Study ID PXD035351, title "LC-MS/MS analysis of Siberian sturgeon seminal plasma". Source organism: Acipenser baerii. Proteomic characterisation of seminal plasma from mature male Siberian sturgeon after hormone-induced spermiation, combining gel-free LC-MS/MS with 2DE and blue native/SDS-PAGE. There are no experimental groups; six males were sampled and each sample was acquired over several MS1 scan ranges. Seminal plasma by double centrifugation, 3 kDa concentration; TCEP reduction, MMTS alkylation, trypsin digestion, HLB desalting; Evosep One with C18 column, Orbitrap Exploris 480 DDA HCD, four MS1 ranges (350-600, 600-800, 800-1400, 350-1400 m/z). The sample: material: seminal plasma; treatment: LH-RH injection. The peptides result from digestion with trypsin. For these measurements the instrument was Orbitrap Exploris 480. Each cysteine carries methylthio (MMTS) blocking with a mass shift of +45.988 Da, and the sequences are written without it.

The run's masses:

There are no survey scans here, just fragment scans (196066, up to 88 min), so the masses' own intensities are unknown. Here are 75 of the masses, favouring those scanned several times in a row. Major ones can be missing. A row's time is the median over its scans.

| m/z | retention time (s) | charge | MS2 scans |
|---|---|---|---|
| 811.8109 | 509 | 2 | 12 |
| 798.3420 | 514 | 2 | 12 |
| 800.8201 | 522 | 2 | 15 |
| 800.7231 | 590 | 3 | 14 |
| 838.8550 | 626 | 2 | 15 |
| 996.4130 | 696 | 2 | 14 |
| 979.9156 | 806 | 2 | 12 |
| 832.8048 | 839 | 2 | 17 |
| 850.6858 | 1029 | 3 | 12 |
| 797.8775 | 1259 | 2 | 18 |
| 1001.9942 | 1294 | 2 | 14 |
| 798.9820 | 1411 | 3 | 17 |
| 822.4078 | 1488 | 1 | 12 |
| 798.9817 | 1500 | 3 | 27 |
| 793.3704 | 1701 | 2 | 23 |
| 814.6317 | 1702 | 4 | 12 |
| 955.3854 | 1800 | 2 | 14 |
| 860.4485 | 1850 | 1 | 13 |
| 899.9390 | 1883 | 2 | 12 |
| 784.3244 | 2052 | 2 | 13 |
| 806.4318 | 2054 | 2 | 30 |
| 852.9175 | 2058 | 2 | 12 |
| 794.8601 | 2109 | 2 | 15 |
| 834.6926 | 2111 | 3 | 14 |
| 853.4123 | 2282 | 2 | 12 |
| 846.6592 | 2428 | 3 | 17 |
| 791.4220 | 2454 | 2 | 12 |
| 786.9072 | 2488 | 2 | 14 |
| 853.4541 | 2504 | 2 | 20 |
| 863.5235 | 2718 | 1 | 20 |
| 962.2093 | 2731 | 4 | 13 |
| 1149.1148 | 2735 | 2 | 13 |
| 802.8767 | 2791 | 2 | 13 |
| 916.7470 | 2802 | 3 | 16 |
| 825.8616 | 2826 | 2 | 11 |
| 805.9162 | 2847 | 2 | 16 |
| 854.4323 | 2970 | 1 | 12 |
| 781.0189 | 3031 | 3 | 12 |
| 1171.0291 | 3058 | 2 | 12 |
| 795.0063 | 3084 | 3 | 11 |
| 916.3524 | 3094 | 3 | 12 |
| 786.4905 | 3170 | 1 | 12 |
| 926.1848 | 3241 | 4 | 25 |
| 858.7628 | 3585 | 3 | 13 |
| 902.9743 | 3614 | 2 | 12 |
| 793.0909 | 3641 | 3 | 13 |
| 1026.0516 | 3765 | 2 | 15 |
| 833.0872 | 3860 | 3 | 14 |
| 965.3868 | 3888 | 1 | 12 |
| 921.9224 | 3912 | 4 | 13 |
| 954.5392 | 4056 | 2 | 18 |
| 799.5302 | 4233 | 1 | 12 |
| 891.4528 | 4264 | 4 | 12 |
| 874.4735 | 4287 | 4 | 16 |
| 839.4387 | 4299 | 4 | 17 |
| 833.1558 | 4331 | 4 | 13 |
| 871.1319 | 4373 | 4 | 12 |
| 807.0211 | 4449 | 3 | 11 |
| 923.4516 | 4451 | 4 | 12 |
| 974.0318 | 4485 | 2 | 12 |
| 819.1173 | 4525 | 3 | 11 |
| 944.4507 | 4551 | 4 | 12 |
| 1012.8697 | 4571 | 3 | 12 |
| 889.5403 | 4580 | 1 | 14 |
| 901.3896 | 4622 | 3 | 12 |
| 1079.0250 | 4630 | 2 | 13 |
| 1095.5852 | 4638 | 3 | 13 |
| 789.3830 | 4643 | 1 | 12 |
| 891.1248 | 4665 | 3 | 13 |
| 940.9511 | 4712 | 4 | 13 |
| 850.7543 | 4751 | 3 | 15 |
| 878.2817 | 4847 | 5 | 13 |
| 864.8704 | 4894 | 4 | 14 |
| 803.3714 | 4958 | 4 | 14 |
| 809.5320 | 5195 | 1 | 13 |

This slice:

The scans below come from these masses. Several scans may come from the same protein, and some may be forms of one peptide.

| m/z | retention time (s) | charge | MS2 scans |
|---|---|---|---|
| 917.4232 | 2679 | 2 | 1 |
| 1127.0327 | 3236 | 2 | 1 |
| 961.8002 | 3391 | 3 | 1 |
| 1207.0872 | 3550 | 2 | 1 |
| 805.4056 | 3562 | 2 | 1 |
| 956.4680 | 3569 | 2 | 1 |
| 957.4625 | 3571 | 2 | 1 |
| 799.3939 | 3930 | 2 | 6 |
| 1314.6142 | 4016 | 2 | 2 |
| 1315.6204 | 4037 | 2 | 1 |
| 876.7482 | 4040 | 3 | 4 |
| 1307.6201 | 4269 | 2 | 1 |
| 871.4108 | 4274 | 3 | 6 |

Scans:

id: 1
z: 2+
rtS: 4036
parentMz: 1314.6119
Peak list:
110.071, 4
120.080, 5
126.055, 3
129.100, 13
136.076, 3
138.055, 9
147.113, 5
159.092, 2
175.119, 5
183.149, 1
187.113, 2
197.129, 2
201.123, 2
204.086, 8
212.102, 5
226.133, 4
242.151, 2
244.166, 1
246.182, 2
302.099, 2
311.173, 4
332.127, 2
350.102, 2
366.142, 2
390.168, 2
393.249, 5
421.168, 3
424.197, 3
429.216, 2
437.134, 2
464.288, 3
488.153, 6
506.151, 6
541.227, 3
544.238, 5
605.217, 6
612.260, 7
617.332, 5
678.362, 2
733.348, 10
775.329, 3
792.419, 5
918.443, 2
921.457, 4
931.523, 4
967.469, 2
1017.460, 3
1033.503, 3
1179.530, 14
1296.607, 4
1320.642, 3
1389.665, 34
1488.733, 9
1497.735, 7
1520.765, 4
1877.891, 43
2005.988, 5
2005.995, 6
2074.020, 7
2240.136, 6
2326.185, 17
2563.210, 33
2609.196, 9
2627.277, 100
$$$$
Top candidate: DSM(ox)SSVKPYEVPIPYADVVNPCR
Probability correct: 0.90
Peak annotations: y1 at 175.119; y3 at 421.168; y6 at 733.348; y10 at 1179.530; y12 at 1389.665; y13 at 1488.733; y16 at 1877.891; y17 at 2005.988; b3 at 350.102; b4 at 437.134; b5-18 at 506.151; b6-18 at 605.217; int. VNP at 311.173; int. PYE at 390.168; Imm-Y at 136.076

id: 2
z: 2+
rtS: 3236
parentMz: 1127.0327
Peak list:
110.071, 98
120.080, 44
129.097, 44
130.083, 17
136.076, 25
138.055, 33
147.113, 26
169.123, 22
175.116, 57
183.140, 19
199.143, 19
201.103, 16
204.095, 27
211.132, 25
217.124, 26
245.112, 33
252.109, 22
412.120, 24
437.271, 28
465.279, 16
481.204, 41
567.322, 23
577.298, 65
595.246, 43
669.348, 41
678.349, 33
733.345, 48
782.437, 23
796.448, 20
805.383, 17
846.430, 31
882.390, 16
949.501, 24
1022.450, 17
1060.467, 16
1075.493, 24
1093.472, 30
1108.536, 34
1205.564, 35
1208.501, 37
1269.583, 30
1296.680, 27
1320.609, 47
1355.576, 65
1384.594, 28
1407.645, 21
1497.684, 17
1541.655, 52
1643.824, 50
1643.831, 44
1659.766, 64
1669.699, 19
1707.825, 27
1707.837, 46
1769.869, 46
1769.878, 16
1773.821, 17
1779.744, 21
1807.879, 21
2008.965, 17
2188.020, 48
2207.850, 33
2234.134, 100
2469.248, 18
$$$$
Top candidate: LMAETPLIDGHNDLPWQM(ox)R
Probability correct: 0.90
Peak annotations: y1 at 175.116; y5 at 733.345; y6 at 846.430; y8 at 1075.493; y10 at 1269.583; y11 at 1384.594; y12 at 1497.684; y14 at 1707.825; y17 at 2008.965; b13 at 1407.645; y5-64 at 669.348; y11-64 at 1320.609; y14-64 at 1643.824; Imm-H at 110.071

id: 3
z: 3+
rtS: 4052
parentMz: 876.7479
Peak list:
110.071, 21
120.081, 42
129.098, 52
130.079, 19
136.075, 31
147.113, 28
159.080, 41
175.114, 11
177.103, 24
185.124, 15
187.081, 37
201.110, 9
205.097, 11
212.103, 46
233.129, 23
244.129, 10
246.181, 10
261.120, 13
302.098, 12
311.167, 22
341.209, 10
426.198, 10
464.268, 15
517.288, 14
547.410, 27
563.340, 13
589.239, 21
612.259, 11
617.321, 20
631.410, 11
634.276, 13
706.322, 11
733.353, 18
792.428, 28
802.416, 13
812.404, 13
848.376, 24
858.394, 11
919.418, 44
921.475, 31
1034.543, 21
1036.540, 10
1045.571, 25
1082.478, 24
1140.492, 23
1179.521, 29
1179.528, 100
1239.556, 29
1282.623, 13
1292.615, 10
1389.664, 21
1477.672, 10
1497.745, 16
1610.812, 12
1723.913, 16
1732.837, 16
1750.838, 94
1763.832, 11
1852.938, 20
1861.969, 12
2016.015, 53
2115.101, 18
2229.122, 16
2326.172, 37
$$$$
The same neutral mass as scan 1, at another charge and at about the same time. The peaks in common include that scan's y6, y10 and y12.
Top candidate: DSM(ox)SSVKPYEVPIPYADVVNPCR
Probability correct: 0.90
Peak annotations: y5 at 634.276; y6 at 733.353; y8 at 919.418; y9 at 1082.478; y10 at 1179.528; y11 at 1292.615; y12 at 1389.664; b8 at 848.376; b10 at 1140.492; b11 at 1239.556; b16-17 at 1763.832; Imm-Y at 136.075

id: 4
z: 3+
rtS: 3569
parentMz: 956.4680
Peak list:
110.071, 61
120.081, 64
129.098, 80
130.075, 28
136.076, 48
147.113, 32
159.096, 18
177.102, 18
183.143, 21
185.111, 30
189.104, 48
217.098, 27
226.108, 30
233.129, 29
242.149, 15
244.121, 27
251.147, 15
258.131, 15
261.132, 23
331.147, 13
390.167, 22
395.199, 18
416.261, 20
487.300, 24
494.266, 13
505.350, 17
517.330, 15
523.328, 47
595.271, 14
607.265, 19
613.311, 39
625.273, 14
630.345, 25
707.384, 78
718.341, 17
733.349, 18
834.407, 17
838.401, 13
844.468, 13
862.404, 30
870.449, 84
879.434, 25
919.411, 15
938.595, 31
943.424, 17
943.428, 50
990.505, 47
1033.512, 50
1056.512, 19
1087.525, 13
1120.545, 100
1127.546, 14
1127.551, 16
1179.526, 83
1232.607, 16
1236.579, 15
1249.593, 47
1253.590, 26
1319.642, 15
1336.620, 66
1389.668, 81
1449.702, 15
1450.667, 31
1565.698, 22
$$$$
Against scan 3, the neutral mass is about 239.16 Da heavier. Recurring here: that scan's y6, y8, y10 and y12.
Top candidate: VRDSMSSVKPYEVPIPYADVVNPCR
Probability correct: 0.90
Peak annotations: y6 at 733.349; y8 at 919.411; y10 at 1179.526; y12 at 1389.668; b8 at 862.404; b9 at 990.505; b2-17(2+) at 120.081; b3-18(2+) at 177.102; b11-18 at 1232.607; int. PYE at 390.167; Imm-Y at 136.076

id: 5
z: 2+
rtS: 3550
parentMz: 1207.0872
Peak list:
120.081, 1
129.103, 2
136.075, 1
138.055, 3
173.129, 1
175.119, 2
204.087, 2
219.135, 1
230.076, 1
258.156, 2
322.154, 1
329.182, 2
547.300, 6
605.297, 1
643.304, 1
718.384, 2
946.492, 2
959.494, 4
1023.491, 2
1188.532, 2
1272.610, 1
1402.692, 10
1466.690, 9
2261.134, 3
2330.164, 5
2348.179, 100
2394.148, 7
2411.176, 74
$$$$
Top candidate: SIQFELIDISQDSSLREEM(ox)R via the M+1 peak
Probability correct: 0.90
Peak annotations: y1 at 175.119; y2 at 322.154; y8 at 1023.491; y12 at 1466.690; b3 at 329.182; b5 at 605.297; b6 at 718.384; b8 at 946.492; y2-64 at 258.156; y8-64 at 959.494; y12-64 at 1402.692; y19-64 at 2261.134; a2 at 173.129; Imm-F at 120.081

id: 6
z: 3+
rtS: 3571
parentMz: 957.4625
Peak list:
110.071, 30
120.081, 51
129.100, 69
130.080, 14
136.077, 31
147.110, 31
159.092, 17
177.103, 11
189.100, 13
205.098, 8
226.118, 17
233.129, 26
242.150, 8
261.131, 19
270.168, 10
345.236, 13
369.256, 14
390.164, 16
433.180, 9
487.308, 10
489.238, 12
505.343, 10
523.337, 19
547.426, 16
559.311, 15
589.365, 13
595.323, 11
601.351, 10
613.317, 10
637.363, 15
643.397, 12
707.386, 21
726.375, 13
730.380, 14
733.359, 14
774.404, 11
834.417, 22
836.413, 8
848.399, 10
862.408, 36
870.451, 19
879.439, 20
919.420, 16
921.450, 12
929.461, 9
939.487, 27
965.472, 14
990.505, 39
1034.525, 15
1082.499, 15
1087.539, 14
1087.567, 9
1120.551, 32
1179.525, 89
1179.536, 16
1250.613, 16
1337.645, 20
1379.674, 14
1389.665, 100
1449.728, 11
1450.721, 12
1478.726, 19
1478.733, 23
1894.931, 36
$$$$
Top candidate: VRDSMSSVKPYEVPIPYADVVNPCR via the M+3 peak
Probability correct: 0.90
Peak annotations: y6 at 733.359; y8 at 919.420; y10 at 1179.525; y12 at 1389.665; b8 at 862.408; b9 at 990.505; b10 at 1087.567; b11 at 1250.613; b12 at 1379.674; b13 at 1478.733; y19-18(2+) at 1087.539; b3-18(2+) at 177.103; b15-17(2+) at 836.413; a8 at 834.417; int. PYE at 390.164; int. PYEV at 489.238; Imm-Y at 136.077

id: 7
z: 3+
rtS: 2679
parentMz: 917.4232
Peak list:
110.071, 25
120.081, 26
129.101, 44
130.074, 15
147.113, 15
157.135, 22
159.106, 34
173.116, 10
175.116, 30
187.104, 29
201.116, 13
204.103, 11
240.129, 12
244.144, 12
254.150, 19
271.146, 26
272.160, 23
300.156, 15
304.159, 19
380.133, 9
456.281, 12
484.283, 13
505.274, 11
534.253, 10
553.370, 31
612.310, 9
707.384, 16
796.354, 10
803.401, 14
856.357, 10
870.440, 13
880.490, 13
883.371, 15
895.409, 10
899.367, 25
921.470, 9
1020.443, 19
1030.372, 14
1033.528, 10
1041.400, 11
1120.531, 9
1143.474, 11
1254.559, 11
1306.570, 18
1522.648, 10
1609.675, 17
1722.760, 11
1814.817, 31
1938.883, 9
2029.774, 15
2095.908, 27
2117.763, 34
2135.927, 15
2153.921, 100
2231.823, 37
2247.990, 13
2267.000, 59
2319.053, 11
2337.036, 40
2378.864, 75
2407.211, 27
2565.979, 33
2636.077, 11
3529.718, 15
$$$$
Top candidate: EGILAIGGTSELSSEGTQHSFSEEER
Probability correct: 0.90
Peak annotations: y1 at 175.116; y2 at 304.159; y6 at 796.354; y7 at 883.371; y8 at 1020.443; y11 at 1306.570; y13 at 1522.648; y14 at 1609.675; y15 at 1722.760; y20 at 2153.921; y21 at 2267.000; b3 at 300.156; b5 at 484.283; y20-18 at 2135.927; a3 at 272.160; a5 at 456.281; Imm-H at 110.071; Imm-F at 120.081

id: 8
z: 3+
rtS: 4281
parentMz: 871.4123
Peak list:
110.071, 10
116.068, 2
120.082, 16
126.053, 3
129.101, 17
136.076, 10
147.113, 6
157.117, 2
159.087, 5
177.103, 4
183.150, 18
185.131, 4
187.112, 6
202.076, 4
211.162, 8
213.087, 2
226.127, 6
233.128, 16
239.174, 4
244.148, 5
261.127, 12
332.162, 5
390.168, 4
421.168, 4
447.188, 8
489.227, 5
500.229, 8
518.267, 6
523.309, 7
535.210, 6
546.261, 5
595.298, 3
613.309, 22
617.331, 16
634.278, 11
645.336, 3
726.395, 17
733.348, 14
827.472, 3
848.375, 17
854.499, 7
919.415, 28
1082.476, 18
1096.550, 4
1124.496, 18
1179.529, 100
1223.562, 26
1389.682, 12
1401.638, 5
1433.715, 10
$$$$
Compared with scan 1, the neutral mass is about 15.99 Da lighter. The peaks in common include that scan's y3, y6, y10 and y12.
Top candidate: DSMSSVKPYEVPIPYADVVNPCR
Probability correct: 0.90
Peak annotations: y3 at 421.168; y4 at 535.210; y5 at 634.278; y6 at 733.348; y7 at 848.375; y8 at 919.415; y9 at 1082.476; y10 at 1179.529; y12 at 1389.682; b10 at 1124.496; b11 at 1223.562; b13 at 1433.715; b20(2+) at 1096.550; b9-18(2+) at 489.227; int. PYA at 332.162; int. PYE at 390.168; int. PYAD at 447.188; Imm-Y at 136.076

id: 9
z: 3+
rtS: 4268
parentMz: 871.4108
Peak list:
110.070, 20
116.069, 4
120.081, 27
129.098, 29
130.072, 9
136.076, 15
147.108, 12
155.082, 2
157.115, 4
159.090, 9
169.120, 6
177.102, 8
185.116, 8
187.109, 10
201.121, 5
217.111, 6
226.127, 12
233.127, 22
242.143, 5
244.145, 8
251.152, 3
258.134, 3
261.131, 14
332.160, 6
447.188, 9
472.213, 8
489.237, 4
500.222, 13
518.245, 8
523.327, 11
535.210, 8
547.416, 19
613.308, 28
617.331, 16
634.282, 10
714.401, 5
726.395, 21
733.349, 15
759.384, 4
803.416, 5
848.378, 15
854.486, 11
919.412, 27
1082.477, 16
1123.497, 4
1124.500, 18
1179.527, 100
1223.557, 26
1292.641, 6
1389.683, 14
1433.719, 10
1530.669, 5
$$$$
The same precursor as scan 8 and at about the same time. Shared peaks include scan 8's y4, y5, y6, y7, y8, y9, y10 and y12.
Top candidate: DSMSSVKPYEVPIPYADVVNPCR
Probability correct: 0.90
Peak annotations: y4 at 535.210; y5 at 634.282; y6 at 733.349; y7 at 848.378; y8 at 919.412; y9 at 1082.477; y10 at 1179.527; y12 at 1389.683; b10 at 1124.500; b11 at 1223.557; int. SV at 187.109; int. PYA at 332.160; int. PYAD at 447.188; int. PYEV at 489.237; Imm-Y at 136.076

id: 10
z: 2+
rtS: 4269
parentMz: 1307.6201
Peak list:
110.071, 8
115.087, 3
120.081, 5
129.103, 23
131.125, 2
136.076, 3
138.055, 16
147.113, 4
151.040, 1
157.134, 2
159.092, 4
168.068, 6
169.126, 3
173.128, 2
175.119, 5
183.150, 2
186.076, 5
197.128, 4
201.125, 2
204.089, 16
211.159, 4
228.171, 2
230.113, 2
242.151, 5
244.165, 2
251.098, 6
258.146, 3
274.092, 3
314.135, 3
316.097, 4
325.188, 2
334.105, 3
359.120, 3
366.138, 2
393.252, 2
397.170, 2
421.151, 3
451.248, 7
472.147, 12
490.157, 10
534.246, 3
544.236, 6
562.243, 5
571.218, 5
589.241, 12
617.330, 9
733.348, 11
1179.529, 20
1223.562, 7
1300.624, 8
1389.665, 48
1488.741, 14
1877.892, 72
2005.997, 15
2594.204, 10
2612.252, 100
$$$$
Top candidate: DSMSSVKPYEVPIPYADVVNPCR via the M+2 peak
Probability correct: 0.90
Peak annotations: y1 at 175.119; y6 at 733.348; y10 at 1179.529; y12 at 1389.665; y13 at 1488.741; y16 at 1877.892; y17 at 2005.997; b3 at 334.105; b11 at 1223.562; b3-18 at 316.097; b5-18 at 490.157; Imm-Y at 136.076

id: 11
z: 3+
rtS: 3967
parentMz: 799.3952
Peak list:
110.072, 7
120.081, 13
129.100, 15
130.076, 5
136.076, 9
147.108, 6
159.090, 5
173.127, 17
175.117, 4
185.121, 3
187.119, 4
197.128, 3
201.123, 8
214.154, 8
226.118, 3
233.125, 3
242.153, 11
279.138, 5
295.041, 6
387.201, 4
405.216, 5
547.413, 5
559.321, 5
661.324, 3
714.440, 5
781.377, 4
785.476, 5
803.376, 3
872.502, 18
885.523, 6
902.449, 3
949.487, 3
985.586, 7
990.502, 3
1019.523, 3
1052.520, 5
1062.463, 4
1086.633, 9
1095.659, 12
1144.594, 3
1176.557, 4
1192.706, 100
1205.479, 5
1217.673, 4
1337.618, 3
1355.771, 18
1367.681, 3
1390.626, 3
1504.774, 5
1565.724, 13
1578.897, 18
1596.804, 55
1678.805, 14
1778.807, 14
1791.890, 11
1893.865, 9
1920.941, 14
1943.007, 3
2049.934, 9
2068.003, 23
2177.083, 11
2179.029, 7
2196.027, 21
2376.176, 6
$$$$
Top candidate: SIQFELIDISQDSSLREEMR
Probability correct: 0.90
Peak annotations: y1 at 175.117; y11 at 1337.618; y13 at 1565.724; y14 at 1678.805; y15 at 1791.890; y16 at 1920.941; y17 at 2068.003; b2 at 201.123; y7-18 at 902.449; y18-17 at 2179.029; a2 at 173.127; Imm-F at 120.081
Likely interfering peptide: QIYPPINVLPSLSR/2 at m/z 798.96, with b3 at 405.216; y5 at 559.321; y10 at 1095.659; y11 at 1192.706; y12 at 1355.771

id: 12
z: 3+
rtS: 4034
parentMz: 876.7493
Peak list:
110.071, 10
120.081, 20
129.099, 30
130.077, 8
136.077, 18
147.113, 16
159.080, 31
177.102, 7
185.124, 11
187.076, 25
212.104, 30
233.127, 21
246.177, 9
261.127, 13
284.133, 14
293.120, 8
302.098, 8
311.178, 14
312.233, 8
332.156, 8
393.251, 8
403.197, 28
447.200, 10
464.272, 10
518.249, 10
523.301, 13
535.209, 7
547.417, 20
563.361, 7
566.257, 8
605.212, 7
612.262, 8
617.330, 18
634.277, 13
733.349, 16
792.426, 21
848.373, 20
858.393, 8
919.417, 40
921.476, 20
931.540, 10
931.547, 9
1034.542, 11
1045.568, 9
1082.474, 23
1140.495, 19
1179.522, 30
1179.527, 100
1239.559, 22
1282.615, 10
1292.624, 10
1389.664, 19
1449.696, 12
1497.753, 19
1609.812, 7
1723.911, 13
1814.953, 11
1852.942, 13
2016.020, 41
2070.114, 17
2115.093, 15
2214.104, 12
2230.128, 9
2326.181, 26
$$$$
The same precursor as scan 3 and at about the same time. Recurring here: scan 3's b11, y5, y6, y8, y9, y10, y11 and y12.
Top candidate: DSM(ox)SSVKPYEVPIPYADVVNPCR
Probability correct: 0.90
Peak annotations: y4 at 535.209; y5 at 634.277; y6 at 733.349; y8 at 919.417; y9 at 1082.474; y10 at 1179.527; y11 at 1292.624; y12 at 1389.664; b8 at 848.373; b10 at 1140.495; b11 at 1239.559; b13 at 1449.696; b6-18 at 605.212; Imm-Y at 136.077

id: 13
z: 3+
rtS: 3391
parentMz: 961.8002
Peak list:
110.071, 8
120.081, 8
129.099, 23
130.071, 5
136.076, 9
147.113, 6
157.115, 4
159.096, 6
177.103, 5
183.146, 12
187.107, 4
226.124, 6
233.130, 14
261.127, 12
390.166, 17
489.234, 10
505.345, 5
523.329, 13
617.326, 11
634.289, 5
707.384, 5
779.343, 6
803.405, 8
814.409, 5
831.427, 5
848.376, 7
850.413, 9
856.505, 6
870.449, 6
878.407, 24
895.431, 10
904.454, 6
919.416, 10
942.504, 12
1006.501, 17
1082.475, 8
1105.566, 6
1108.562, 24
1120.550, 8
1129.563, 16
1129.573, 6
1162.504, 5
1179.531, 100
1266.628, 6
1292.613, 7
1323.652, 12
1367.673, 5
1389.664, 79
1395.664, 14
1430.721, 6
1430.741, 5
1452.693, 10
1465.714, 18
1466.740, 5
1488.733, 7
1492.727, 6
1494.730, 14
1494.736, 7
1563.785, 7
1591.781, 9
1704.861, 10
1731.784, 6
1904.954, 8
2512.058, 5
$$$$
Against scan 4, the neutral mass is about 16.00 Da heavier. The peaks in common include scan 4's y8, y10 and y12. Shifted by that mass: scan 4's b8 to 878.407, b9 to 1006.501.
Top candidate: VRDSM(ox)SSVKPYEVPIPYADVVNPCR
Probability correct: 0.99
Peak annotations: y5 at 634.289; y7 at 848.376; y8 at 919.416; y9 at 1082.475; y10 at 1179.531; y11 at 1292.613; y12 at 1389.664; y13 at 1488.733; b7 at 779.343; b7(2+) at 390.166; b8 at 878.407; b9 at 1006.501; b11 at 1266.628; b12 at 1395.664; b13 at 1494.730; b14 at 1591.781; b15 at 1704.861; y10-17 at 1162.504; b2-17(2+) at 120.081; b3-18(2+) at 177.103; b8-64 at 814.409; b9-64 at 942.504; b13-64 at 1430.721; a8 at 850.413; a12 at 1367.673; a13 at 1466.740; a14 at 1563.785; int. SV at 187.107; int. PYEV at 489.234; Imm-Y at 136.076

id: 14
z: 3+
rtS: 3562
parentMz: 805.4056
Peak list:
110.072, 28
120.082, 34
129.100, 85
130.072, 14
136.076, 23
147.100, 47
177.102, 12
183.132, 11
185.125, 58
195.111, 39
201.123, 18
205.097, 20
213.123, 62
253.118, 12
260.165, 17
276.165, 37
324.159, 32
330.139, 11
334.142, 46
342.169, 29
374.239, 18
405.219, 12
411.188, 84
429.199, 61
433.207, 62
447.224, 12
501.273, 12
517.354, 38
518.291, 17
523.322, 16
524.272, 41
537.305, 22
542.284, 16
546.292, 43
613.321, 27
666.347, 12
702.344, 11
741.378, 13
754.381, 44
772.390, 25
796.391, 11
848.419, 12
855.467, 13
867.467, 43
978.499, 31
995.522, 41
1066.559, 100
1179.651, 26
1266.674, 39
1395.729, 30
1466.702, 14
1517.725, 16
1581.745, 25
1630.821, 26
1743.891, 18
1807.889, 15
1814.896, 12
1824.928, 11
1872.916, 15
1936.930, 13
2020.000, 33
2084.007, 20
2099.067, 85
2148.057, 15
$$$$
Top candidate: SIQFELIDISQDSSLREEM(ox)R via the M+2 peak
Probability correct: 0.40
Peak annotations: y12 at 1466.702; y13 at 1581.745; y15 at 1807.889; y16 at 1936.930; y17 at 2084.007; b2 at 201.123; y13-64 at 1517.725; y15-64 at 1743.891; y17-64 at 2020.000; y18-64 at 2148.057; Imm-F at 120.082

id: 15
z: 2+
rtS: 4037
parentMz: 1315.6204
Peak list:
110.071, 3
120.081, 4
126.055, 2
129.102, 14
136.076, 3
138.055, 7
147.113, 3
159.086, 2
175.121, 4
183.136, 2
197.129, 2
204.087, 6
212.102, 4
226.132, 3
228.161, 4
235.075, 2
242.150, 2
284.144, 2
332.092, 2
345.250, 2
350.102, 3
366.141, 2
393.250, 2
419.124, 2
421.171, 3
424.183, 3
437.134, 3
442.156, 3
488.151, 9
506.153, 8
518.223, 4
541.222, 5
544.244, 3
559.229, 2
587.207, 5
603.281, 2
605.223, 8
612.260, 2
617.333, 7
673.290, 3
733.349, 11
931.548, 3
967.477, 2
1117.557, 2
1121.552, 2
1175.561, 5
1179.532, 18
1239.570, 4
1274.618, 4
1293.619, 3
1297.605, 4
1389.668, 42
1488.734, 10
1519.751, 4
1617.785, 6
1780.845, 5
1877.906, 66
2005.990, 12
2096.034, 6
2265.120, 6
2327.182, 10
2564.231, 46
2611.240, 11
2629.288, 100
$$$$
Top candidate: DSM(ox)SSVKPYEVPIPYADVVNPCR via the M+2 peak
Probability correct: 0.99
Peak annotations: y1 at 175.121; y3 at 421.171; y6 at 733.349; y10 at 1179.532; y12 at 1389.668; y13 at 1488.734; y14 at 1617.785; y16 at 1877.906; y17 at 2005.990; b3 at 350.102; b4 at 437.134; b11 at 1239.570; b16 at 1780.845; y11-18 at 1274.618; b3-18 at 332.092; b4-18 at 419.124; b5-18 at 506.153; b6-18 at 605.223; b11-64 at 1175.561; int. VP at 197.129; int. NP at 212.102; int. SM(ox) at 235.075; Imm-Y at 136.076

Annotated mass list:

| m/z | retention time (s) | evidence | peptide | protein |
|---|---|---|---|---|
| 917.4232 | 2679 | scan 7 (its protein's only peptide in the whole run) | EGILAIGGTSELSSEGTQHSFSEEER | Plastin-3 (A0A444UK38) (rests on one peptide) |
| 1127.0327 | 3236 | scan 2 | LMAETPLIDGHNDLPWQM(ox)R | Dipeptidase (A0A444TWH6) |
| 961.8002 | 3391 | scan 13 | VRDSM(ox)SSVKPYEVPIPYADVVNPCR | Dipeptidase (A0A444TWH6) |
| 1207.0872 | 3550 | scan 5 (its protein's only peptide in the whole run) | SIQFELIDISQDSSLREEM(ox)R via the M+1 peak | SH3BGRL3 (rests on one peptide) |
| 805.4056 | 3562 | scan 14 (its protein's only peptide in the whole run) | SIQFELIDISQDSSLREEM(ox)R via the M+2 peak (only a guess) | SH3BGRL3, if the peptide is right (rests on one peptide) |
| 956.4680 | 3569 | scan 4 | VRDSMSSVKPYEVPIPYADVVNPCR | Dipeptidase (A0A444TWH6) |
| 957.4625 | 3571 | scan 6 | VRDSMSSVKPYEVPIPYADVVNPCR via the M+3 peak | Dipeptidase (A0A444TWH6) |
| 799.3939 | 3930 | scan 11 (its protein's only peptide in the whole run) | SIQFELIDISQDSSLREEMR | SH3BGRL3 (rests on one peptide) |
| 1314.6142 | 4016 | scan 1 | DSM(ox)SSVKPYEVPIPYADVVNPCR | Dipeptidase (A0A444TWH6) |
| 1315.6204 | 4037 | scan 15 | DSM(ox)SSVKPYEVPIPYADVVNPCR via the M+2 peak | Dipeptidase (A0A444TWH6) |
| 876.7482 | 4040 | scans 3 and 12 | DSM(ox)SSVKPYEVPIPYADVVNPCR | Dipeptidase (A0A444TWH6) |
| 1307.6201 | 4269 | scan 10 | DSMSSVKPYEVPIPYADVVNPCR via the M+2 peak | Dipeptidase (A0A444TWH6) |
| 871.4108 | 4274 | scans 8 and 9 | DSMSSVKPYEVPIPYADVVNPCR | Dipeptidase (A0A444TWH6) |

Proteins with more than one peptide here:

- Scans 1, 2, 3, 4, 6, 8, 9, 10, 12, 13 and 15: 3 peptides of Dipeptidase (EOD39_3077, A0A444TWH6, Acipenser ruthenus). These scans cover residues 29-47 and 310-334 of its 370 residues.